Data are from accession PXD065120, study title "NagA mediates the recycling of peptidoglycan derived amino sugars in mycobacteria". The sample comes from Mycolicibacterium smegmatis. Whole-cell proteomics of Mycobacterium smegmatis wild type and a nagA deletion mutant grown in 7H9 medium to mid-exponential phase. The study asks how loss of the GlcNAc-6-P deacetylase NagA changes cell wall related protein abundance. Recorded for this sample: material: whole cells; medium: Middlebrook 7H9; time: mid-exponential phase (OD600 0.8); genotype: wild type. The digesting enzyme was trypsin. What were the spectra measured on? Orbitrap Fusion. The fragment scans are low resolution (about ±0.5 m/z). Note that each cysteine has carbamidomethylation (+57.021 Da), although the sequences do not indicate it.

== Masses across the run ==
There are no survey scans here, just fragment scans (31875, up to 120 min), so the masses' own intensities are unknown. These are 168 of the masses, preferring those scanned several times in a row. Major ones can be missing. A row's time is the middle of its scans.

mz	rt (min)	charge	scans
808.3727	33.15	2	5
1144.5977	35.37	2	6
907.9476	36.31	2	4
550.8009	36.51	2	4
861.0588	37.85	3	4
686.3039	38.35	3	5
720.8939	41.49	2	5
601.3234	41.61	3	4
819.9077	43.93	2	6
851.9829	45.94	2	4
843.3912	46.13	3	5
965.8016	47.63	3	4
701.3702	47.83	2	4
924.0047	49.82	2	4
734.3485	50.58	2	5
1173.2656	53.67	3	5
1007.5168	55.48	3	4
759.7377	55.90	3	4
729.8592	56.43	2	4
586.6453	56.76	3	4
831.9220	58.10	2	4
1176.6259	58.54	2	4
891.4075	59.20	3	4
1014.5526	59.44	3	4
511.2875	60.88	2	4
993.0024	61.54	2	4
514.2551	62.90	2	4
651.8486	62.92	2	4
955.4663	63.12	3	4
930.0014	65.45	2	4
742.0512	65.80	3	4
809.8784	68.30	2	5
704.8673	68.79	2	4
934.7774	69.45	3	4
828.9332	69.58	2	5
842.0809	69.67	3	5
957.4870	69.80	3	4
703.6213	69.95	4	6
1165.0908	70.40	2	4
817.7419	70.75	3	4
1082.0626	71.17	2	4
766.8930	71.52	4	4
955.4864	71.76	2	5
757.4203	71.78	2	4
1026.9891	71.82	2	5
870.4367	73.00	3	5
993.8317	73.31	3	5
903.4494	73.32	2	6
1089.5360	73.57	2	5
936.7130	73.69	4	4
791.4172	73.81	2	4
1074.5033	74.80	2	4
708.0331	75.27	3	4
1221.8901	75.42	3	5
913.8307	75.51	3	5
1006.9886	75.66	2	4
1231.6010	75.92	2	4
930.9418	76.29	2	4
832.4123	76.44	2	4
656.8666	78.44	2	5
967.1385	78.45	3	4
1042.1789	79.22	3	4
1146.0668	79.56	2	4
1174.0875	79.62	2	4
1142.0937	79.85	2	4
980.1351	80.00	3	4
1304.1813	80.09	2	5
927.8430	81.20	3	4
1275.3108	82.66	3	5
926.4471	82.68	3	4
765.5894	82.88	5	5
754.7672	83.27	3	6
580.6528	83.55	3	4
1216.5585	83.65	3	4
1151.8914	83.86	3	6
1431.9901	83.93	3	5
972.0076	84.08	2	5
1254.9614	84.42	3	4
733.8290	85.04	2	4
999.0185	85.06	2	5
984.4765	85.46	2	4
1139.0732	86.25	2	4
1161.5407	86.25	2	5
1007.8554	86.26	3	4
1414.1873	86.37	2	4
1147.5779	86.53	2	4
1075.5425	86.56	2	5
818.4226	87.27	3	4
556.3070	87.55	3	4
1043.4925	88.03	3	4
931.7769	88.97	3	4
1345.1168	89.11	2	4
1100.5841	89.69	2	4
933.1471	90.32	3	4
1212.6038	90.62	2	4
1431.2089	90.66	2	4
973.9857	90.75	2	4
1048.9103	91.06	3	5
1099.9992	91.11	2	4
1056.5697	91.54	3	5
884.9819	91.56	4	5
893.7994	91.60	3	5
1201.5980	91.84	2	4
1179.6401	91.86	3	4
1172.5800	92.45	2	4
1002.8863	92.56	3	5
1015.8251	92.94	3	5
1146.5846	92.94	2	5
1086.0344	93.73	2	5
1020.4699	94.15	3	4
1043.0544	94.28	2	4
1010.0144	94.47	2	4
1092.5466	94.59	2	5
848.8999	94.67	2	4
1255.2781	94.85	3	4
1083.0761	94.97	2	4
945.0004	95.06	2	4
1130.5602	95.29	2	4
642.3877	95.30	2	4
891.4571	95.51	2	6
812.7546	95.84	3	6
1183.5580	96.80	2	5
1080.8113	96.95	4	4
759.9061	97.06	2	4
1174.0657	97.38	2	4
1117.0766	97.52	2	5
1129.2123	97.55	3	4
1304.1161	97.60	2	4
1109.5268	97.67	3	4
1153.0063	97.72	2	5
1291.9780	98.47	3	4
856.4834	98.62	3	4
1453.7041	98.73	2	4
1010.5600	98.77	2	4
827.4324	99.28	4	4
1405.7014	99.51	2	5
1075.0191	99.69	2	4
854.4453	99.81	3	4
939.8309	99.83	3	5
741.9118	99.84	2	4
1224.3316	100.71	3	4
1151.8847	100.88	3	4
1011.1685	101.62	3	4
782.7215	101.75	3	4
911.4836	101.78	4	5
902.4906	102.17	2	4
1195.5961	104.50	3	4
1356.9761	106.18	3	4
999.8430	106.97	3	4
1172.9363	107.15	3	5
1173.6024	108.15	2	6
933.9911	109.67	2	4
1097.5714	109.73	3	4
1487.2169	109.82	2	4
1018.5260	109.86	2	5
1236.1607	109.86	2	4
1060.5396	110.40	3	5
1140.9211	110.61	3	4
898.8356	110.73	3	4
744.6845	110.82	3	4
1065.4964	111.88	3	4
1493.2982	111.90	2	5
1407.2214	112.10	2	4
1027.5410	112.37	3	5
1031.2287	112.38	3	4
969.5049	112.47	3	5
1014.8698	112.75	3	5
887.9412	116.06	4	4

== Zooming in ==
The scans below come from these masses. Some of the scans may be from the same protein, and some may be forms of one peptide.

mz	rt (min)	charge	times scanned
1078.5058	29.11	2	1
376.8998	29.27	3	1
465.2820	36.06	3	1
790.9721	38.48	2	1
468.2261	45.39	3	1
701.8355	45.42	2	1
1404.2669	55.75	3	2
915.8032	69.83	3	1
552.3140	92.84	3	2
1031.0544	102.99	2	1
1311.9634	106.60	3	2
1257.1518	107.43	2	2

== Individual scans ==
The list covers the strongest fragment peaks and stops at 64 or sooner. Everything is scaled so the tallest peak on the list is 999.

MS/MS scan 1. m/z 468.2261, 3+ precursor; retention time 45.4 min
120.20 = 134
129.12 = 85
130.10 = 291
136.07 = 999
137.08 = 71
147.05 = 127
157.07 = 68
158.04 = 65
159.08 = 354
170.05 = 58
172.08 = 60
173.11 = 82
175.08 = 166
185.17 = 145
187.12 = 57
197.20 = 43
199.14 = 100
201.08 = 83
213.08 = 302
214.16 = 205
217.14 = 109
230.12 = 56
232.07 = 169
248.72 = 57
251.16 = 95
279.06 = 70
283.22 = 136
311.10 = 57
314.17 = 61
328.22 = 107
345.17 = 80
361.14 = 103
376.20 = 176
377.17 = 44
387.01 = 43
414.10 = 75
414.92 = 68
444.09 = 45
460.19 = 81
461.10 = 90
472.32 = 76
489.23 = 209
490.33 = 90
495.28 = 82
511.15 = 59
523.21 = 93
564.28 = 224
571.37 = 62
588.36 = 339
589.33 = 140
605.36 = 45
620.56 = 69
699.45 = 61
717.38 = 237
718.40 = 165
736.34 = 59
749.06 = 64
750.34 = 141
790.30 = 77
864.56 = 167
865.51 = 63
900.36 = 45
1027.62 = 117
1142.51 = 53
Best candidate: YPDYFEVGREK
Est. probability: 0.75
Alternatives: YPDFYEVGREK - 0.20
Interpreted peaks, assuming the first:
120.20 = 134 "immonium F"
129.12 = 85 "y1-H2O"
130.10 = 291 "y1-NH3"
136.07 = 999 "immonium Y"
137.08 = 71 "unassigned"
147.05 = 127 "y1"
157.07 = 68 "unassigned"
158.04 = 65 "unassigned"
159.08 = 354 "unassigned"
170.05 = 58 "unassigned"
172.08 = 60 "unassigned"
173.11 = 82 "unassigned"
175.08 = 166 "unassigned"
185.17 = 145 "unassigned"
187.12 = 57 "unassigned"
197.20 = 43 "unassigned"
199.14 = 100 "unassigned"
201.08 = 83 "unassigned"
213.08 = 302 "unassigned"
214.16 = 205 "unassigned"
217.14 = 109 "unassigned"
230.12 = 56 "unassigned"
232.07 = 169 "unassigned"
248.72 = 57 "unassigned"
251.16 = 95 "unassigned"
279.06 = 70 "unassigned"
283.22 = 136 "unassigned"
311.10 = 57 "unassigned"
314.17 = 61 "unassigned"
328.22 = 107 "unassigned"
345.17 = 80 "unassigned"
361.14 = 103 "unassigned"
376.20 = 176 "b3"
377.17 = 44 "b3 M+1"
387.01 = 43 "unassigned"
414.10 = 75 "unassigned"
414.92 = 68 "unassigned"
444.09 = 45 "unassigned"
460.19 = 81 "unassigned"
461.10 = 90 "unassigned"
472.32 = 76 "y4-NH3"
489.23 = 209 "y4"
490.33 = 90 "y4 M+1"
495.28 = 82 "unassigned"
511.15 = 59 "unassigned"
523.21 = 93 "unassigned"
564.28 = 224 "b9++"
571.37 = 62 "y5-NH3"
588.36 = 339 "y5"
589.33 = 140 "y5 M+1"
605.36 = 45 "unassigned"
620.56 = 69 "unassigned"
699.45 = 61 "y6-H2O"
717.38 = 237 "y6"
718.40 = 165 "unassigned"
736.34 = 59 "unassigned"
749.06 = 64 "unassigned"
750.34 = 141 "unassigned"
790.30 = 77 "unassigned"
864.56 = 167 "y7"
865.51 = 63 "y7 M+1"
900.36 = 45 "unassigned"
1027.62 = 117 "y8"
1142.51 = 53 "y9"

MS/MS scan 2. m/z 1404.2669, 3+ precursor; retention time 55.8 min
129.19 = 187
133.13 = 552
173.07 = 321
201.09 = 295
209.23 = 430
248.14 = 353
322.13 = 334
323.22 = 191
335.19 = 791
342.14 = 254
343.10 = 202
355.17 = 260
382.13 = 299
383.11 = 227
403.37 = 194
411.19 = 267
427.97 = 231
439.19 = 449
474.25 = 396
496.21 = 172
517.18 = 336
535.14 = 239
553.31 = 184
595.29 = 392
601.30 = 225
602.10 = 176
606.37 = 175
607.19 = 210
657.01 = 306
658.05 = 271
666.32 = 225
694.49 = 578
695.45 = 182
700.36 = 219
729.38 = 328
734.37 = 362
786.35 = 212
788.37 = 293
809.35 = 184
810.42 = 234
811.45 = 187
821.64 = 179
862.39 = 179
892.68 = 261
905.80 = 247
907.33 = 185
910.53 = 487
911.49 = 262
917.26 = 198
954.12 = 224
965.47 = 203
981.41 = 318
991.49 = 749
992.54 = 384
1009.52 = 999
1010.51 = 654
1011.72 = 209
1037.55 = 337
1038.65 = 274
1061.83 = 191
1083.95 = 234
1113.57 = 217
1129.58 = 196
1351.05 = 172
Best candidate: no reliable match

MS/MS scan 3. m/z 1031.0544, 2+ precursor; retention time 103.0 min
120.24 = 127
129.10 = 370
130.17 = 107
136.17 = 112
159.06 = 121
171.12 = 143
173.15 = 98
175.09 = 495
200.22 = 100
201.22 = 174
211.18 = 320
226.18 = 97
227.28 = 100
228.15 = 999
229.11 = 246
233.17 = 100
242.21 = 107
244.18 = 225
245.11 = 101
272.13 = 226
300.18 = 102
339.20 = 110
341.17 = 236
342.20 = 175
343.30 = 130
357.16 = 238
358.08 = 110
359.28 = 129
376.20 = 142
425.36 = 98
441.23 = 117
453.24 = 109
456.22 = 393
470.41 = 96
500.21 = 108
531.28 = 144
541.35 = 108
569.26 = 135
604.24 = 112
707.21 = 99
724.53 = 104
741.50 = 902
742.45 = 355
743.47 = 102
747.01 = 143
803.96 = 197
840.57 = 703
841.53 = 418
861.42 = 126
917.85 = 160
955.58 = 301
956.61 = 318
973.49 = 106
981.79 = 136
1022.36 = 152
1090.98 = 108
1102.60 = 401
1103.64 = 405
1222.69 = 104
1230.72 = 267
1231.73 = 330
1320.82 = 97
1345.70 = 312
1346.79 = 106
Best candidate: VQLDLFDKFDVPINLER
Est. probability: 0.99
Interpreted peaks:
120.24 = 127 "immonium F"
129.10 = 370 "unassigned"
130.17 = 107 "unassigned"
136.17 = 112 "unassigned"
159.06 = 121 "unassigned"
171.12 = 143 "unassigned"
173.15 = 98 "unassigned"
175.09 = 495 "y1"
200.22 = 100 "a2"
201.22 = 174 "unassigned"
211.18 = 320 "b2-NH3"
226.18 = 97 "unassigned"
227.28 = 100 "unassigned"
228.15 = 999 "b2"
229.11 = 246 "unassigned"
233.17 = 100 "unassigned"
242.21 = 107 "unassigned"
244.18 = 225 "unassigned"
245.11 = 101 "unassigned"
272.13 = 226 "unassigned"
300.18 = 102 "unassigned"
339.20 = 110 "unassigned"
341.17 = 236 "b3"
342.20 = 175 "unassigned"
343.30 = 130 "unassigned"
357.16 = 238 "unassigned"
358.08 = 110 "unassigned"
359.28 = 129 "unassigned"
376.20 = 142 "unassigned"
425.36 = 98 "unassigned"
441.23 = 117 "unassigned"
453.24 = 109 "unassigned"
456.22 = 393 "b4"
470.41 = 96 "unassigned"
500.21 = 108 "unassigned"
531.28 = 144 "y4"
541.35 = 108 "a5"
569.26 = 135 "b5"
604.24 = 112 "unassigned"
707.21 = 99 "unassigned"
724.53 = 104 "unassigned"
741.50 = 902 "y6"
742.45 = 355 "y6 M+1"
743.47 = 102 "unassigned"
747.01 = 143 "y12++"
803.96 = 197 "unassigned"
840.57 = 703 "y7"
841.53 = 418 "y7 M+1"
861.42 = 126 "unassigned"
917.85 = 160 "unassigned"
955.58 = 301 "y8"
956.61 = 318 "unassigned"
973.49 = 106 "unassigned"
981.79 = 136 "y16++"
1022.36 = 152 "parent-H2O++"
1090.98 = 108 "unassigned"
1102.60 = 401 "y9"
1103.64 = 405 "unassigned"
1222.69 = 104 "unassigned"
1230.72 = 267 "y10"
1231.73 = 330 "unassigned"
1320.82 = 97 "b11"
1345.70 = 312 "y11"
1346.79 = 106 "y11 M+1"

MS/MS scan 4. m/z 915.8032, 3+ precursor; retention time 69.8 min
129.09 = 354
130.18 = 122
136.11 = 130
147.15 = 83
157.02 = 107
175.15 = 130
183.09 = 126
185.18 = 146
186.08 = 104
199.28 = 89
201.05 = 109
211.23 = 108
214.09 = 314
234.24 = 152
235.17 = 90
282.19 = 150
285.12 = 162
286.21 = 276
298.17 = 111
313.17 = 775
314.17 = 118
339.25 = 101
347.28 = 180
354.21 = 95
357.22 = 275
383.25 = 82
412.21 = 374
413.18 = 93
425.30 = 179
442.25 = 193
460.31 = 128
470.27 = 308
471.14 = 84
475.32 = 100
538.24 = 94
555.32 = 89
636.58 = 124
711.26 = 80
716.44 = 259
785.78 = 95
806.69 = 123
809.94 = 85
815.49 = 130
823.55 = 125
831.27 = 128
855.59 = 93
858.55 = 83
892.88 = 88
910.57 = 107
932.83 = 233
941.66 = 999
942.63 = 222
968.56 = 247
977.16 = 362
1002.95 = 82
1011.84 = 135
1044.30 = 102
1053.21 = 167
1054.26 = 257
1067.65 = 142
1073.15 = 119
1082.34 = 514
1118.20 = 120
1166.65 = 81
Best candidate: LGDLALPIAPGTGSGTGAEVHDLQHYR
Est. probability: 0.98
Interpreted peaks:
129.09 = 354 "unassigned"
130.18 = 122 "unassigned"
136.11 = 130 "immonium Y"
147.15 = 83 "unassigned"
157.02 = 107 "unassigned"
175.15 = 130 "y1"
183.09 = 126 "unassigned"
185.18 = 146 "unassigned"
186.08 = 104 "unassigned"
199.28 = 89 "unassigned"
201.05 = 109 "unassigned"
211.23 = 108 "unassigned"
214.09 = 314 "unassigned"
234.24 = 152 "unassigned"
235.17 = 90 "unassigned"
282.19 = 150 "unassigned"
285.12 = 162 "unassigned"
286.21 = 276 "b3"
298.17 = 111 "unassigned"
313.17 = 775 "unassigned"
314.17 = 118 "unassigned"
339.25 = 101 "unassigned"
347.28 = 180 "unassigned"
354.21 = 95 "unassigned"
357.22 = 275 "unassigned"
383.25 = 82 "unassigned"
412.21 = 374 "unassigned"
413.18 = 93 "unassigned"
425.30 = 179 "unassigned"
442.25 = 193 "unassigned"
460.31 = 128 "unassigned"
470.27 = 308 "b5"
471.14 = 84 "b5 M+1"
475.32 = 100 "y3"
538.24 = 94 "unassigned"
555.32 = 89 "unassigned"
636.58 = 124 "unassigned"
711.26 = 80 "unassigned"
716.44 = 259 "y5"
785.78 = 95 "unassigned"
806.69 = 123 "unassigned"
809.94 = 85 "unassigned"
815.49 = 130 "unassigned"
823.55 = 125 "unassigned"
831.27 = 128 "unassigned"
855.59 = 93 "unassigned"
858.55 = 83 "unassigned"
892.88 = 88 "y17++"
910.57 = 107 "unassigned"
932.83 = 233 "unassigned"
941.66 = 999 "y18++"
942.63 = 222 "unassigned"
968.56 = 247 "y7"
977.16 = 362 "y19++"
1002.95 = 82 "unassigned"
1011.84 = 135 "unassigned"
1044.30 = 102 "unassigned"
1053.21 = 167 "unassigned"
1054.26 = 257 "unassigned"
1067.65 = 142 "y8"
1073.15 = 119 "unassigned"
1082.34 = 514 "y21++"
1118.20 = 120 "unassigned"
1166.65 = 81 "unassigned"

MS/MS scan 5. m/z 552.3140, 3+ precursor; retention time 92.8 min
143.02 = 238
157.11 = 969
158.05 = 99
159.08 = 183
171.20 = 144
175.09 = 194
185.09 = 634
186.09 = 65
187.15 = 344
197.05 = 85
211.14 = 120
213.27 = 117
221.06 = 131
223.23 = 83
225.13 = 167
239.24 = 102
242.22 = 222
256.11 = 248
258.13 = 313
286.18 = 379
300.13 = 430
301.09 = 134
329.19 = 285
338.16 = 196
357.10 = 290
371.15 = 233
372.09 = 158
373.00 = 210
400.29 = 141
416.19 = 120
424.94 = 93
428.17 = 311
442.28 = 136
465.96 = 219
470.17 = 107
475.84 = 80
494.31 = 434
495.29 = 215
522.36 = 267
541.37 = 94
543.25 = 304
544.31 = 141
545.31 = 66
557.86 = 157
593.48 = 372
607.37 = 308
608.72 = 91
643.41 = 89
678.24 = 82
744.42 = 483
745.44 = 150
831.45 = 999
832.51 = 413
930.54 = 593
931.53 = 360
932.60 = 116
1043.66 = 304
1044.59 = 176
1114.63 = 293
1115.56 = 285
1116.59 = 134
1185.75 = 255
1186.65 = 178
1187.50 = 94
Best candidate: LADAVAALVSHIGVYR
Est. probability: 0.99
Interpreted peaks:
143.02 = 238 "unassigned"
157.11 = 969 "a2 or y1-H2O"
158.05 = 99 "unassigned"
159.08 = 183 "unassigned"
171.20 = 144 "unassigned"
175.09 = 194 "y1"
185.09 = 634 "b2"
186.09 = 65 "unassigned"
187.15 = 344 "unassigned"
197.05 = 85 "unassigned"
211.14 = 120 "unassigned"
213.27 = 117 "unassigned"
221.06 = 131 "unassigned"
223.23 = 83 "unassigned"
225.13 = 167 "unassigned"
239.24 = 102 "unassigned"
242.22 = 222 "unassigned"
256.11 = 248 "unassigned"
258.13 = 313 "unassigned"
286.18 = 379 "unassigned"
300.13 = 430 "b3"
301.09 = 134 "unassigned"
329.19 = 285 "unassigned"
338.16 = 196 "y2"
357.10 = 290 "unassigned"
371.15 = 233 "b4"
372.09 = 158 "unassigned"
373.00 = 210 "unassigned"
400.29 = 141 "unassigned"
416.19 = 120 "y7++"
424.94 = 93 "unassigned"
428.17 = 311 "unassigned"
442.28 = 136 "a5"
465.96 = 219 "y8++"
470.17 = 107 "b5"
475.84 = 80 "unassigned"
494.31 = 434 "y4"
495.29 = 215 "unassigned"
522.36 = 267 "y9++"
541.37 = 94 "b6"
543.25 = 304 "unassigned"
544.31 = 141 "unassigned"
545.31 = 66 "unassigned"
557.86 = 157 "y10++"
593.48 = 372 "y11++"
607.37 = 308 "y5"
608.72 = 91 "unassigned"
643.41 = 89 "unassigned"
678.24 = 82 "unassigned"
744.42 = 483 "y6"
745.44 = 150 "y6 M+1"
831.45 = 999 "y7"
832.51 = 413 "y7 M+1"
930.54 = 593 "y8"
931.53 = 360 "y8 M+1"
932.60 = 116 "unassigned"
1043.66 = 304 "y9"
1044.59 = 176 "y9 M+1"
1114.63 = 293 "y10"
1115.56 = 285 "unassigned"
1116.59 = 134 "unassigned"
1185.75 = 255 "y11"
1186.65 = 178 "y11 M+1"
1187.50 = 94 "unassigned"

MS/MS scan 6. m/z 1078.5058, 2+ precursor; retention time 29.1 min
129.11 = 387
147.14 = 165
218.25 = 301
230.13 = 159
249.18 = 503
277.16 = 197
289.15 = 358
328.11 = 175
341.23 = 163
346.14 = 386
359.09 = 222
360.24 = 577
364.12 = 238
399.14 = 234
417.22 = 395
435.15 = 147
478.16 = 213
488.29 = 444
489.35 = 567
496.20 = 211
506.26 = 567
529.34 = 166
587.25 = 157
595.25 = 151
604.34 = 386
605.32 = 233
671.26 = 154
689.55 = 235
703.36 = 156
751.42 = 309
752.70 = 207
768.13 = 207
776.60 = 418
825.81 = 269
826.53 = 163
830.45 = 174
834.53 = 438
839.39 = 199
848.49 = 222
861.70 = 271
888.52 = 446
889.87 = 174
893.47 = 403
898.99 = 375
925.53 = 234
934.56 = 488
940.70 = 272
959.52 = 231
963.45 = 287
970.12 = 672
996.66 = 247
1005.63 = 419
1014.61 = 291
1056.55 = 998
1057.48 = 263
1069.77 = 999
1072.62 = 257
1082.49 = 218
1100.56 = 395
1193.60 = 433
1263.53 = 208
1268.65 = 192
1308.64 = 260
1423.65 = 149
Best candidate: EFSAAVKDDHPAHFDEAAAK
Est. probability: 0.99
Interpreted peaks:
129.11 = 387 "y1-H2O"
147.14 = 165 "y1"
218.25 = 301 "y2"
230.13 = 159 "unassigned"
249.18 = 503 "a2"
277.16 = 197 "b2"
289.15 = 358 "y3"
328.11 = 175 "unassigned"
341.23 = 163 "unassigned"
346.14 = 386 "b3-H2O"
359.09 = 222 "unassigned"
360.24 = 577 "y4"
364.12 = 238 "b3"
399.14 = 234 "unassigned"
417.22 = 395 "b4-H2O"
435.15 = 147 "b4"
478.16 = 213 "unassigned"
488.29 = 444 "b5-H2O"
489.35 = 567 "y5"
496.20 = 211 "unassigned"
506.26 = 567 "b5"
529.34 = 166 "unassigned"
587.25 = 157 "b6-H2O or y6-NH3"
595.25 = 151 "unassigned"
604.34 = 386 "y6"
605.32 = 233 "b6"
671.26 = 154 "unassigned"
689.55 = 235 "unassigned"
703.36 = 156 "b13++ or y13-H2O++"
751.42 = 309 "y7"
752.70 = 207 "unassigned"
768.13 = 207 "unassigned"
776.60 = 418 "y14++"
825.81 = 269 "unassigned"
826.53 = 163 "unassigned"
830.45 = 174 "b8-H2O"
834.53 = 438 "b15++"
839.39 = 199 "unassigned"
848.49 = 222 "b8"
861.70 = 271 "y16++"
888.52 = 446 "y8"
889.87 = 174 "unassigned"
893.47 = 403 "unassigned"
898.99 = 375 "b16++"
925.53 = 234 "unassigned"
934.56 = 488 "b17++"
940.70 = 272 "y18++"
959.52 = 231 "y9"
963.45 = 287 "b9"
970.12 = 672 "b18++"
996.66 = 247 "unassigned"
1005.63 = 419 "b19++"
1014.61 = 291 "unassigned"
1056.55 = 998 "y10"
1057.48 = 263 "y10 M+1"
1069.77 = 999 "parent-H2O++"
1072.62 = 257 "unassigned"
1082.49 = 218 "b10-H2O"
1100.56 = 395 "b10"
1193.60 = 433 "y11"
1263.53 = 208 "unassigned"
1268.65 = 192 "b12"
1308.64 = 260 "y12"
1423.65 = 149 "y13"

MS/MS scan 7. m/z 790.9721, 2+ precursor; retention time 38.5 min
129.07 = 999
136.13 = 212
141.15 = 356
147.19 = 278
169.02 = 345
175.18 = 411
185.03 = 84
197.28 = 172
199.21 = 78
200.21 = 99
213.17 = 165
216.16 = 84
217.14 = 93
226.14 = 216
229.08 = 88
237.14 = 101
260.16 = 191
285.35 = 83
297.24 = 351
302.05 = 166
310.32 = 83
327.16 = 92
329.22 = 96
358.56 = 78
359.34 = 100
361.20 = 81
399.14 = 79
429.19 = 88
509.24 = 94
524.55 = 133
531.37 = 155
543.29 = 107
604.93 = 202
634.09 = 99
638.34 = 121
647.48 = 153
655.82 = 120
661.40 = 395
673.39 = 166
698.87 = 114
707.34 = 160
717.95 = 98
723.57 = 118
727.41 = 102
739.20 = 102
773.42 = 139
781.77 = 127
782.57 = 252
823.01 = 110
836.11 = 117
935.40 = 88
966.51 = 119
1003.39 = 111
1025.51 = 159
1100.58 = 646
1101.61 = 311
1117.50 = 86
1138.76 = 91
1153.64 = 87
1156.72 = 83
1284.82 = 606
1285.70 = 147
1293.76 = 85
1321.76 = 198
Best candidate: APKPSTIRDELLIK
Est. probability: 0.99
Interpreted peaks:
129.07 = 999 "y1-H2O"
136.13 = 212 "unassigned"
141.15 = 356 "a2"
147.19 = 278 "y1"
169.02 = 345 "b2"
175.18 = 411 "unassigned"
185.03 = 84 "unassigned"
197.28 = 172 "unassigned"
199.21 = 78 "unassigned"
200.21 = 99 "unassigned"
213.17 = 165 "unassigned"
216.16 = 84 "unassigned"
217.14 = 93 "unassigned"
226.14 = 216 "unassigned"
229.08 = 88 "unassigned"
237.14 = 101 "unassigned"
260.16 = 191 "y2"
285.35 = 83 "unassigned"
297.24 = 351 "b3"
302.05 = 166 "unassigned"
310.32 = 83 "unassigned"
327.16 = 92 "unassigned"
329.22 = 96 "unassigned"
358.56 = 78 "unassigned"
359.34 = 100 "unassigned"
361.20 = 81 "unassigned"
399.14 = 79 "unassigned"
429.19 = 88 "unassigned"
509.24 = 94 "unassigned"
524.55 = 133 "unassigned"
531.37 = 155 "unassigned"
543.29 = 107 "unassigned"
604.93 = 202 "unassigned"
634.09 = 99 "unassigned"
638.34 = 121 "unassigned"
647.48 = 153 "unassigned"
655.82 = 120 "unassigned"
661.40 = 395 "b12++"
673.39 = 166 "unassigned"
698.87 = 114 "unassigned"
707.34 = 160 "unassigned"
717.95 = 98 "unassigned"
723.57 = 118 "unassigned"
727.41 = 102 "unassigned"
739.20 = 102 "unassigned"
773.42 = 139 "unassigned"
781.77 = 127 "unassigned"
782.57 = 252 "unassigned"
823.01 = 110 "unassigned"
836.11 = 117 "unassigned"
935.40 = 88 "unassigned"
966.51 = 119 "b9"
1003.39 = 111 "unassigned"
1025.51 = 159 "unassigned"
1100.58 = 646 "y9"
1101.61 = 311 "y9 M+1"
1117.50 = 86 "unassigned"
1138.76 = 91 "unassigned"
1153.64 = 87 "unassigned"
1156.72 = 83 "unassigned"
1284.82 = 606 "y11"
1285.70 = 147 "y11 M+1"
1293.76 = 85 "unassigned"
1321.76 = 198 "b12"

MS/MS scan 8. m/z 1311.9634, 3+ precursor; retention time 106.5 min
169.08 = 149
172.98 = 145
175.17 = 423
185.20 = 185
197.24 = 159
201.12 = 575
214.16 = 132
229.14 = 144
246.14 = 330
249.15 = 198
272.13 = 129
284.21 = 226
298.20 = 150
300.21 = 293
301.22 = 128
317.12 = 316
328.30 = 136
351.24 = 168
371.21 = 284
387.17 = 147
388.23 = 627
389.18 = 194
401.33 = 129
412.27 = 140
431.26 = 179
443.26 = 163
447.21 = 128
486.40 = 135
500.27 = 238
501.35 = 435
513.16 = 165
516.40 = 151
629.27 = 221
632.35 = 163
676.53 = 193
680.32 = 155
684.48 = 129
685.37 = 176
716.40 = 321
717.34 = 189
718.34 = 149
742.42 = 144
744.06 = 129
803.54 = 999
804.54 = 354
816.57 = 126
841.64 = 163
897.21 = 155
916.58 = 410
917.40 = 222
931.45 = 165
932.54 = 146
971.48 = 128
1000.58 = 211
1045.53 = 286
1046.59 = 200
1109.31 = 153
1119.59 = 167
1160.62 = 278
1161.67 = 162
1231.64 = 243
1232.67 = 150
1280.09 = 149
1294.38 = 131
Best candidate: AEVTDDDGKPVATSIVTM(ox)LGEAEIDEADEISSQIAAAR
Est. probability: 0.90
Interpreted peaks:
169.08 = 149 "unassigned"
172.98 = 145 "unassigned"
175.17 = 423 "y1"
185.20 = 185 "unassigned"
197.24 = 159 "unassigned"
201.12 = 575 "b2"
214.16 = 132 "unassigned"
229.14 = 144 "y2-NH3"
246.14 = 330 "y2"
249.15 = 198 "unassigned"
272.13 = 129 "a3"
284.21 = 226 "unassigned"
298.20 = 150 "unassigned"
300.21 = 293 "b3"
301.22 = 128 "unassigned"
317.12 = 316 "y3"
328.30 = 136 "unassigned"
351.24 = 168 "unassigned"
371.21 = 284 "y4-NH3"
387.17 = 147 "unassigned"
388.23 = 627 "y4"
389.18 = 194 "y4 M+1"
401.33 = 129 "b4"
412.27 = 140 "unassigned"
431.26 = 179 "unassigned"
443.26 = 163 "unassigned"
447.21 = 128 "unassigned"
486.40 = 135 "unassigned"
500.27 = 238 "unassigned"
501.35 = 435 "y5"
513.16 = 165 "unassigned"
516.40 = 151 "b5"
629.27 = 221 "y6"
632.35 = 163 "unassigned"
676.53 = 193 "unassigned"
680.32 = 155 "unassigned"
684.48 = 129 "unassigned"
685.37 = 176 "unassigned"
716.40 = 321 "y7"
717.34 = 189 "y7 M+1"
718.34 = 149 "unassigned"
742.42 = 144 "unassigned"
744.06 = 129 "unassigned"
803.54 = 999 "y8"
804.54 = 354 "y8 M+1"
816.57 = 126 "unassigned"
841.64 = 163 "unassigned"
897.21 = 155 "unassigned"
916.58 = 410 "y9"
917.40 = 222 "y9 M+1"
931.45 = 165 "b9"
932.54 = 146 "unassigned"
971.48 = 128 "b19-H2O++"
1000.58 = 211 "unassigned"
1045.53 = 286 "y10"
1046.59 = 200 "y10 M+1"
1109.31 = 153 "unassigned"
1119.59 = 167 "unassigned"
1160.62 = 278 "y11"
1161.67 = 162 "y11 M+1"
1231.64 = 243 "y12"
1232.67 = 150 "y12 M+1"
1280.09 = 149 "unassigned"
1294.38 = 131 "unassigned"

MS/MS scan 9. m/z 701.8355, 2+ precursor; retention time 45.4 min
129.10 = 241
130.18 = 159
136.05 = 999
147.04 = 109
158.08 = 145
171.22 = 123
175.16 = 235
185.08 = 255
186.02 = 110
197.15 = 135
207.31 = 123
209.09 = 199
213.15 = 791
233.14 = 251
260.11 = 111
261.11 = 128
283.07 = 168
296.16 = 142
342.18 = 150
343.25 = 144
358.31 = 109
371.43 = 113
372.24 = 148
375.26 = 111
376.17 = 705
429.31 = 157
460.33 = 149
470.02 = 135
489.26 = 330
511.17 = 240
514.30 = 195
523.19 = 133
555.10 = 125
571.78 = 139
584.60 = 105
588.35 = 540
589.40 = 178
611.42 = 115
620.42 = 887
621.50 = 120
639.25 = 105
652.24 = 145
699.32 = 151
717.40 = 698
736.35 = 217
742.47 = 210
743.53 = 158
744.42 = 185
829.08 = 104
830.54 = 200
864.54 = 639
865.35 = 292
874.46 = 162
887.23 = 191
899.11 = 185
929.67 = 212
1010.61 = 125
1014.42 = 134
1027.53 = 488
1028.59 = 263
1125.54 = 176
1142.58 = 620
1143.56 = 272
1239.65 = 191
Best candidate: YPDYFEVGREK
Est. probability: 0.90
Alternatives: YPDFYEVGREK - 0.10
Interpreted peaks, assuming the first:
129.10 = 241 "y1-H2O"
130.18 = 159 "unassigned"
136.05 = 999 "unassigned"
147.04 = 109 "y1"
158.08 = 145 "unassigned"
171.22 = 123 "unassigned"
175.16 = 235 "unassigned"
185.08 = 255 "unassigned"
186.02 = 110 "unassigned"
197.15 = 135 "unassigned"
207.31 = 123 "unassigned"
209.09 = 199 "unassigned"
213.15 = 791 "unassigned"
233.14 = 251 "a2"
260.11 = 111 "unassigned"
261.11 = 128 "b2"
283.07 = 168 "unassigned"
296.16 = 142 "unassigned"
342.18 = 150 "unassigned"
343.25 = 144 "unassigned"
358.31 = 109 "unassigned"
371.43 = 113 "unassigned"
372.24 = 148 "unassigned"
375.26 = 111 "unassigned"
376.17 = 705 "b3"
429.31 = 157 "unassigned"
460.33 = 149 "unassigned"
470.02 = 135 "unassigned"
489.26 = 330 "y4"
511.17 = 240 "a4"
514.30 = 195 "y8++"
523.19 = 133 "unassigned"
555.10 = 125 "unassigned"
571.78 = 139 "y9++"
584.60 = 105 "unassigned"
588.35 = 540 "y5"
589.40 = 178 "y5 M+1"
611.42 = 115 "unassigned"
620.42 = 887 "y10++"
621.50 = 120 "unassigned"
639.25 = 105 "unassigned"
652.24 = 145 "unassigned"
699.32 = 151 "unassigned"
717.40 = 698 "y6"
736.35 = 217 "unassigned"
742.47 = 210 "unassigned"
743.53 = 158 "unassigned"
744.42 = 185 "unassigned"
829.08 = 104 "unassigned"
830.54 = 200 "unassigned"
864.54 = 639 "y7"
865.35 = 292 "y7 M+1"
874.46 = 162 "unassigned"
887.23 = 191 "unassigned"
899.11 = 185 "unassigned"
929.67 = 212 "unassigned"
1010.61 = 125 "unassigned"
1014.42 = 134 "unassigned"
1027.53 = 488 "y8"
1028.59 = 263 "y8 M+1"
1125.54 = 176 "y9-NH3"
1142.58 = 620 "y9"
1143.56 = 272 "y9 M+1"
1239.65 = 191 "y10"

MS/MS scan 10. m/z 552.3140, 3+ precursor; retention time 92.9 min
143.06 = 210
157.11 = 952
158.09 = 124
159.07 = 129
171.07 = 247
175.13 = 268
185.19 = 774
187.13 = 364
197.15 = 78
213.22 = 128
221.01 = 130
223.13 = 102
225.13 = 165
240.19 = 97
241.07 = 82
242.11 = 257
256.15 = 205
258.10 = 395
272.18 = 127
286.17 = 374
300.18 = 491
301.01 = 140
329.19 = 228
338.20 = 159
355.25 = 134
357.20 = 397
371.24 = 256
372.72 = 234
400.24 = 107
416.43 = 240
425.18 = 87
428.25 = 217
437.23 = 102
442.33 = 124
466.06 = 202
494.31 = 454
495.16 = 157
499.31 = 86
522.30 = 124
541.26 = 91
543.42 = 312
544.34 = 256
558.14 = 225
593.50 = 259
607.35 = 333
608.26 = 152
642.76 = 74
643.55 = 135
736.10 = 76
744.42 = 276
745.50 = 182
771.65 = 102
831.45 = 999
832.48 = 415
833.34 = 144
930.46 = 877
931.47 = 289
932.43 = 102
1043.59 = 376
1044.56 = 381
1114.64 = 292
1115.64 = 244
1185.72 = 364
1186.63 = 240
The same precursor as scan 5 and at about the same time. Shared peaks include scan 5's y8, y8++, y9, y9++, y10, y10++, y11 and y11++.
Best candidate: LADAVAALVSHIGVYR
Est. probability: 0.99
Interpreted peaks:
143.06 = 210 "unassigned"
157.11 = 952 "a2 or y1-H2O"
158.09 = 124 "unassigned"
159.07 = 129 "unassigned"
171.07 = 247 "unassigned"
175.13 = 268 "y1"
185.19 = 774 "b2"
187.13 = 364 "unassigned"
197.15 = 78 "unassigned"
213.22 = 128 "unassigned"
221.01 = 130 "unassigned"
223.13 = 102 "unassigned"
225.13 = 165 "unassigned"
240.19 = 97 "unassigned"
241.07 = 82 "unassigned"
242.11 = 257 "unassigned"
256.15 = 205 "unassigned"
258.10 = 395 "unassigned"
272.18 = 127 "a3"
286.17 = 374 "unassigned"
300.18 = 491 "b3"
301.01 = 140 "unassigned"
329.19 = 228 "unassigned"
338.20 = 159 "y2"
355.25 = 134 "unassigned"
357.20 = 397 "unassigned"
371.24 = 256 "b4"
372.72 = 234 "unassigned"
400.24 = 107 "unassigned"
416.43 = 240 "y7++"
425.18 = 87 "unassigned"
428.25 = 217 "unassigned"
437.23 = 102 "y3"
442.33 = 124 "unassigned"
466.06 = 202 "y8++"
494.31 = 454 "y4"
495.16 = 157 "y4 M+1"
499.31 = 86 "unassigned"
522.30 = 124 "y9++"
541.26 = 91 "b6"
543.42 = 312 "unassigned"
544.34 = 256 "unassigned"
558.14 = 225 "y10++"
593.50 = 259 "y11++"
607.35 = 333 "y5"
608.26 = 152 "y5 M+1"
642.76 = 74 "y12++"
643.55 = 135 "unassigned"
736.10 = 76 "y14++"
744.42 = 276 "y6"
745.50 = 182 "unassigned"
771.65 = 102 "y15++"
831.45 = 999 "y7"
832.48 = 415 "y7 M+1"
833.34 = 144 "unassigned"
930.46 = 877 "y8"
931.47 = 289 "y8 M+1"
932.43 = 102 "unassigned"
1043.59 = 376 "y9"
1044.56 = 381 "unassigned"
1114.64 = 292 "y10"
1115.64 = 244 "y10 M+1"
1185.72 = 364 "y11"
1186.63 = 240 "y11 M+1"

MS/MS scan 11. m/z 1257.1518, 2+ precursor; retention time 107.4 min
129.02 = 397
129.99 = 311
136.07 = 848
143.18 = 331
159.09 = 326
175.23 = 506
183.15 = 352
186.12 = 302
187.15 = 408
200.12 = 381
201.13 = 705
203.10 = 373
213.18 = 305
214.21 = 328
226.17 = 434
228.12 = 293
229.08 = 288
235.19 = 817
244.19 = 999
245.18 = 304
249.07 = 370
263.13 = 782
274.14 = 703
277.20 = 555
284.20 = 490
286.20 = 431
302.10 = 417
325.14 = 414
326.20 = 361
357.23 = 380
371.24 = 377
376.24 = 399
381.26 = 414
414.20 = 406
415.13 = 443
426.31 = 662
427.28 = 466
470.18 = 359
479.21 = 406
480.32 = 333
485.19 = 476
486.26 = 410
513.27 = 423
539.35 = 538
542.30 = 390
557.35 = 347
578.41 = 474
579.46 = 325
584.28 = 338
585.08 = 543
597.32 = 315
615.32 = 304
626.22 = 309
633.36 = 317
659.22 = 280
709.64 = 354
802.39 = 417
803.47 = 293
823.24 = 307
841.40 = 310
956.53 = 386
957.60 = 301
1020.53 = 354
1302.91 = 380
Best candidate: YVYLSDVLPTAWQSVAYAEIPK
Est. probability: 0.90
Interpreted peaks:
129.02 = 397 "unassigned"
129.99 = 311 "unassigned"
136.07 = 848 "unassigned"
143.18 = 331 "unassigned"
159.09 = 326 "immonium W"
175.23 = 506 "unassigned"
183.15 = 352 "unassigned"
186.12 = 302 "unassigned"
187.15 = 408 "unassigned"
200.12 = 381 "unassigned"
201.13 = 705 "unassigned"
203.10 = 373 "unassigned"
213.18 = 305 "unassigned"
214.21 = 328 "unassigned"
226.17 = 434 "y2-H2O"
228.12 = 293 "unassigned"
229.08 = 288 "unassigned"
235.19 = 817 "a2"
244.19 = 999 "y2"
245.18 = 304 "unassigned"
249.07 = 370 "unassigned"
263.13 = 782 "b2"
274.14 = 703 "unassigned"
277.20 = 555 "unassigned"
284.20 = 490 "unassigned"
286.20 = 431 "unassigned"
302.10 = 417 "unassigned"
325.14 = 414 "unassigned"
326.20 = 361 "unassigned"
357.23 = 380 "y3"
371.24 = 377 "unassigned"
376.24 = 399 "unassigned"
381.26 = 414 "unassigned"
414.20 = 406 "unassigned"
415.13 = 443 "unassigned"
426.31 = 662 "b3"
427.28 = 466 "unassigned"
470.18 = 359 "unassigned"
479.21 = 406 "unassigned"
480.32 = 333 "unassigned"
485.19 = 476 "unassigned"
486.26 = 410 "unassigned"
513.27 = 423 "unassigned"
539.35 = 538 "b4"
542.30 = 390 "unassigned"
557.35 = 347 "y5"
578.41 = 474 "unassigned"
579.46 = 325 "unassigned"
584.28 = 338 "unassigned"
585.08 = 543 "unassigned"
597.32 = 315 "unassigned"
615.32 = 304 "unassigned"
626.22 = 309 "b5"
633.36 = 317 "unassigned"
659.22 = 280 "unassigned"
709.64 = 354 "unassigned"
802.39 = 417 "unassigned"
803.47 = 293 "unassigned"
823.24 = 307 "unassigned"
841.40 = 310 "unassigned"
956.53 = 386 "unassigned"
957.60 = 301 "unassigned"
1020.53 = 354 "unassigned"
1302.91 = 380 "unassigned"

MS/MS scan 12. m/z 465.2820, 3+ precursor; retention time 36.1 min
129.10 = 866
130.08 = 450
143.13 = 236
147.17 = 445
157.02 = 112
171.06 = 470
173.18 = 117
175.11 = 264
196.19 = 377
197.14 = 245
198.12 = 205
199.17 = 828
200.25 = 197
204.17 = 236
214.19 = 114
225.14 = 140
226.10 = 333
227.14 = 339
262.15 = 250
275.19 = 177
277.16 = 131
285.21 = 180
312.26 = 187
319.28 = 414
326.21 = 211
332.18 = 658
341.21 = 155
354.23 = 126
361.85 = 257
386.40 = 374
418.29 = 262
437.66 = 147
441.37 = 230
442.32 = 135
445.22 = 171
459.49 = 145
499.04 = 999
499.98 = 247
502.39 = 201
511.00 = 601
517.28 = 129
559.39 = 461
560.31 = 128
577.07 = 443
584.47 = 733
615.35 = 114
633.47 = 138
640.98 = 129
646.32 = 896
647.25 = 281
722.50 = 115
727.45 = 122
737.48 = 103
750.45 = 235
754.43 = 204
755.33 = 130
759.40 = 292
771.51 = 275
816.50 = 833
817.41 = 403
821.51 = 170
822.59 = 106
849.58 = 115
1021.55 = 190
Best candidate: LIFHRPIVVGDK
Est. probability: 0.99
Interpreted peaks:
129.10 = 866 "y1-H2O"
130.08 = 450 "unassigned"
143.13 = 236 "unassigned"
147.17 = 445 "y1"
157.02 = 112 "unassigned"
171.06 = 470 "unassigned"
173.18 = 117 "unassigned"
175.11 = 264 "unassigned"
196.19 = 377 "unassigned"
197.14 = 245 "unassigned"
198.12 = 205 "unassigned"
199.17 = 828 "a2"
200.25 = 197 "unassigned"
204.17 = 236 "unassigned"
214.19 = 114 "unassigned"
225.14 = 140 "unassigned"
226.10 = 333 "unassigned"
227.14 = 339 "b2"
262.15 = 250 "y2"
275.19 = 177 "unassigned"
277.16 = 131 "unassigned"
285.21 = 180 "unassigned"
312.26 = 187 "unassigned"
319.28 = 414 "y3"
326.21 = 211 "unassigned"
332.18 = 658 "unassigned"
341.21 = 155 "y9+++"
354.23 = 126 "unassigned"
361.85 = 257 "unassigned"
386.40 = 374 "unassigned"
418.29 = 262 "y4"
437.66 = 147 "unassigned"
441.37 = 230 "unassigned"
442.32 = 135 "unassigned"
445.22 = 171 "unassigned"
459.49 = 145 "parent-H2O+++"
499.04 = 999 "unassigned"
499.98 = 247 "unassigned"
502.39 = 201 "unassigned"
511.00 = 601 "y9++"
517.28 = 129 "y5"
559.39 = 461 "unassigned"
560.31 = 128 "unassigned"
577.07 = 443 "unassigned"
584.47 = 733 "y10++"
615.35 = 114 "unassigned"
633.47 = 138 "unassigned"
640.98 = 129 "y11++"
646.32 = 896 "unassigned"
647.25 = 281 "unassigned"
722.50 = 115 "unassigned"
727.45 = 122 "y7"
737.48 = 103 "unassigned"
750.45 = 235 "unassigned"
754.43 = 204 "unassigned"
755.33 = 130 "unassigned"
759.40 = 292 "unassigned"
771.51 = 275 "unassigned"
816.50 = 833 "unassigned"
817.41 = 403 "unassigned"
821.51 = 170 "unassigned"
822.59 = 106 "unassigned"
849.58 = 115 "unassigned"
1021.55 = 190 "unassigned"

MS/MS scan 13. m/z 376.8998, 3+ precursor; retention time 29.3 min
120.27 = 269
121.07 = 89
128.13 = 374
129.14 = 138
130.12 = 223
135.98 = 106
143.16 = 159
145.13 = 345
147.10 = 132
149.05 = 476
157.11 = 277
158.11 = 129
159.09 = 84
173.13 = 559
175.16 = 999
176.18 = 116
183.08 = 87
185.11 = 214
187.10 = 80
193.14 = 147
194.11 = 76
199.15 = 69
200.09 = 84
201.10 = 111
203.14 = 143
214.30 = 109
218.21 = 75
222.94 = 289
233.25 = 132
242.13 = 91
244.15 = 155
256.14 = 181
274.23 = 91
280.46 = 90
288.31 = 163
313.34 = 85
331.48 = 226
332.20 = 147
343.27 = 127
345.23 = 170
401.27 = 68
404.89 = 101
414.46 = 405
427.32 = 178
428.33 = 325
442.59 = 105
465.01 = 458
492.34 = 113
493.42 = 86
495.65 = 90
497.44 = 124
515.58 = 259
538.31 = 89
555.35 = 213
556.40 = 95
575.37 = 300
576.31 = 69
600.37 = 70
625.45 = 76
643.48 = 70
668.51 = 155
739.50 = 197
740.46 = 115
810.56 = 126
Best candidate: VTTAALQLRR
Est. probability: 0.99
Interpreted peaks:
120.27 = 269 "unassigned"
121.07 = 89 "unassigned"
128.13 = 374 "unassigned"
129.14 = 138 "unassigned"
130.12 = 223 "unassigned"
135.98 = 106 "unassigned"
143.16 = 159 "unassigned"
145.13 = 345 "unassigned"
147.10 = 132 "unassigned"
149.05 = 476 "unassigned"
157.11 = 277 "unassigned"
158.11 = 129 "unassigned"
159.09 = 84 "unassigned"
173.13 = 559 "a2"
175.16 = 999 "y1"
176.18 = 116 "unassigned"
183.08 = 87 "b2-H2O"
185.11 = 214 "unassigned"
187.10 = 80 "unassigned"
193.14 = 147 "unassigned"
194.11 = 76 "unassigned"
199.15 = 69 "unassigned"
200.09 = 84 "unassigned"
201.10 = 111 "b2"
203.14 = 143 "unassigned"
214.30 = 109 "unassigned"
218.21 = 75 "unassigned"
222.94 = 289 "b5++ or y3++"
233.25 = 132 "unassigned"
242.13 = 91 "unassigned"
244.15 = 155 "unassigned"
256.14 = 181 "unassigned"
274.23 = 91 "a3"
280.46 = 90 "unassigned"
288.31 = 163 "unassigned"
313.34 = 85 "unassigned"
331.48 = 226 "unassigned"
332.20 = 147 "unassigned"
343.27 = 127 "y5++ or b7++"
345.23 = 170 "unassigned"
401.27 = 68 "unassigned"
404.89 = 101 "unassigned"
414.46 = 405 "y7++"
427.32 = 178 "y3-NH3"
428.33 = 325 "unassigned"
442.59 = 105 "unassigned"
465.01 = 458 "y8++"
492.34 = 113 "unassigned"
493.42 = 86 "unassigned"
495.65 = 90 "unassigned"
497.44 = 124 "unassigned"
515.58 = 259 "y9++"
538.31 = 89 "unassigned"
555.35 = 213 "y4-NH3"
556.40 = 95 "y4-NH3 M+1"
575.37 = 300 "unassigned"
576.31 = 69 "unassigned"
600.37 = 70 "unassigned"
625.45 = 76 "unassigned"
643.48 = 70 "unassigned"
668.51 = 155 "unassigned"
739.50 = 197 "unassigned"
740.46 = 115 "unassigned"
810.56 = 126 "unassigned"

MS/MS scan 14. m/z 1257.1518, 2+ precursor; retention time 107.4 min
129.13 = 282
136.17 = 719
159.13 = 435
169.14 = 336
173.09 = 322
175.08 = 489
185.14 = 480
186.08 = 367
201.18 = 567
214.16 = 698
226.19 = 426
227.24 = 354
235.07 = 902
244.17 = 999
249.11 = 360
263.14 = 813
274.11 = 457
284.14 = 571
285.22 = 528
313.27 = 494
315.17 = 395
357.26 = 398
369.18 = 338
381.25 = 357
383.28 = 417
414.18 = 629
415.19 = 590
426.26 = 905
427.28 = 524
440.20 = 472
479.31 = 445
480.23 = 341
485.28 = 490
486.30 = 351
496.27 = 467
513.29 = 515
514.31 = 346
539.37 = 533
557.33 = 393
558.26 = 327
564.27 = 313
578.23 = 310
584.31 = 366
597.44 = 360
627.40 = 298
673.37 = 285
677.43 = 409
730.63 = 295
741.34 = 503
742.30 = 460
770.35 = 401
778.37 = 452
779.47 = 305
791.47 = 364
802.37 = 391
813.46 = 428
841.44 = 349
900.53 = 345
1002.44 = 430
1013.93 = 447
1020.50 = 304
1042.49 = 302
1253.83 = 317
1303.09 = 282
The same precursor as scan 11 and at about the same time. Shared peaks include that scan's b2, b3, b4, y2, y3 and y5.
Best candidate: YVYLSDVLPTAWQSVAYAEIPK
Est. probability: 0.90
Interpreted peaks:
129.13 = 282 "y1-H2O"
136.17 = 719 "unassigned"
159.13 = 435 "immonium W"
169.14 = 336 "unassigned"
173.09 = 322 "unassigned"
175.08 = 489 "unassigned"
185.14 = 480 "unassigned"
186.08 = 367 "unassigned"
201.18 = 567 "unassigned"
214.16 = 698 "unassigned"
226.19 = 426 "y2-H2O"
227.24 = 354 "unassigned"
235.07 = 902 "a2"
244.17 = 999 "y2"
249.11 = 360 "unassigned"
263.14 = 813 "b2"
274.11 = 457 "unassigned"
284.14 = 571 "unassigned"
285.22 = 528 "unassigned"
313.27 = 494 "unassigned"
315.17 = 395 "unassigned"
357.26 = 398 "y3"
369.18 = 338 "unassigned"
381.25 = 357 "unassigned"
383.28 = 417 "unassigned"
414.18 = 629 "unassigned"
415.19 = 590 "unassigned"
426.26 = 905 "b3"
427.28 = 524 "unassigned"
440.20 = 472 "unassigned"
479.31 = 445 "unassigned"
480.23 = 341 "unassigned"
485.28 = 490 "unassigned"
486.30 = 351 "y4"
496.27 = 467 "unassigned"
513.29 = 515 "unassigned"
514.31 = 346 "unassigned"
539.37 = 533 "b4"
557.33 = 393 "y5"
558.26 = 327 "unassigned"
564.27 = 313 "unassigned"
578.23 = 310 "unassigned"
584.31 = 366 "unassigned"
597.44 = 360 "unassigned"
627.40 = 298 "unassigned"
673.37 = 285 "unassigned"
677.43 = 409 "unassigned"
730.63 = 295 "unassigned"
741.34 = 503 "b6"
742.30 = 460 "unassigned"
770.35 = 401 "unassigned"
778.37 = 452 "unassigned"
779.47 = 305 "unassigned"
791.47 = 364 "y7"
802.37 = 391 "unassigned"
813.46 = 428 "unassigned"
841.44 = 349 "unassigned"
900.53 = 345 "unassigned"
1002.44 = 430 "unassigned"
1013.93 = 447 "unassigned"
1020.50 = 304 "unassigned"
1042.49 = 302 "unassigned"
1253.83 = 317 "unassigned"
1303.09 = 282 "unassigned"

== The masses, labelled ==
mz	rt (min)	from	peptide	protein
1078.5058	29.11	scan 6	EFSAAVKDDHPAHFDEAAAK	UPF0336 protein MSMEG_0948 (A0QR13)
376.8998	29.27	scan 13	VTTAALQLRR	Putative maltooligosyltrehalose synthase (A4ZHS7)
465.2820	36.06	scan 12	LIFHRPIVVGDK	UPF0336 protein MSMEG_0948 (A0QR13)
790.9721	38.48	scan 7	APKPSTIRDELLIK	PadR-like family transcriptional regulator (I7FVB3)
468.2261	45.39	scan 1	YPDYFEVGREK (uncertain)	UPF0336 protein MSMEG_0948 (A0QR13), if the peptide is right
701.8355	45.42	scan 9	YPDYFEVGREK	UPF0336 protein MSMEG_0948 (A0QR13)
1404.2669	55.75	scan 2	not assigned	-
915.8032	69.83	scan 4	LGDLALPIAPGTGSGTGAEVHDLQHYR	Putative maltooligosyltrehalose synthase (A4ZHS7)
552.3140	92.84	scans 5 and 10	LADAVAALVSHIGVYR	Putative maltooligosyltrehalose synthase (A4ZHS7)
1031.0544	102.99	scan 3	VQLDLFDKFDVPINLER	UPF0336 protein MSMEG_0948 (A0QR13)
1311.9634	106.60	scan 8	AEVTDDDGKPVATSIVTM(ox)LGEAEIDEADEISSQIAAAR	UPF0336 protein MSMEG_0948 (A0QR13)
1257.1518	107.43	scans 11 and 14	YVYLSDVLPTAWQSVAYAEIPK	Alcohol dehydrogenase GroES-like protein (I7GGK5)

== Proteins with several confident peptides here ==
- Scans 3, 6, 8, 9 and 12: 5 peptides of UPF0336 protein MSMEG_0948 (MSMEG_0948, A0QR13). These scans cover residues 14-24, 27-46, 67-83, 91-102 and 125-162 of its 177 residues. Scan 1 may belong here too.
- Scans 4, 5, 10 and 13: 3 peptides of Putative maltooligosyltrehalose synthase (MSMEG3192, A4ZHS7). These scans cover residues 160-186, 353-368 and 657-666 of its 758 residues.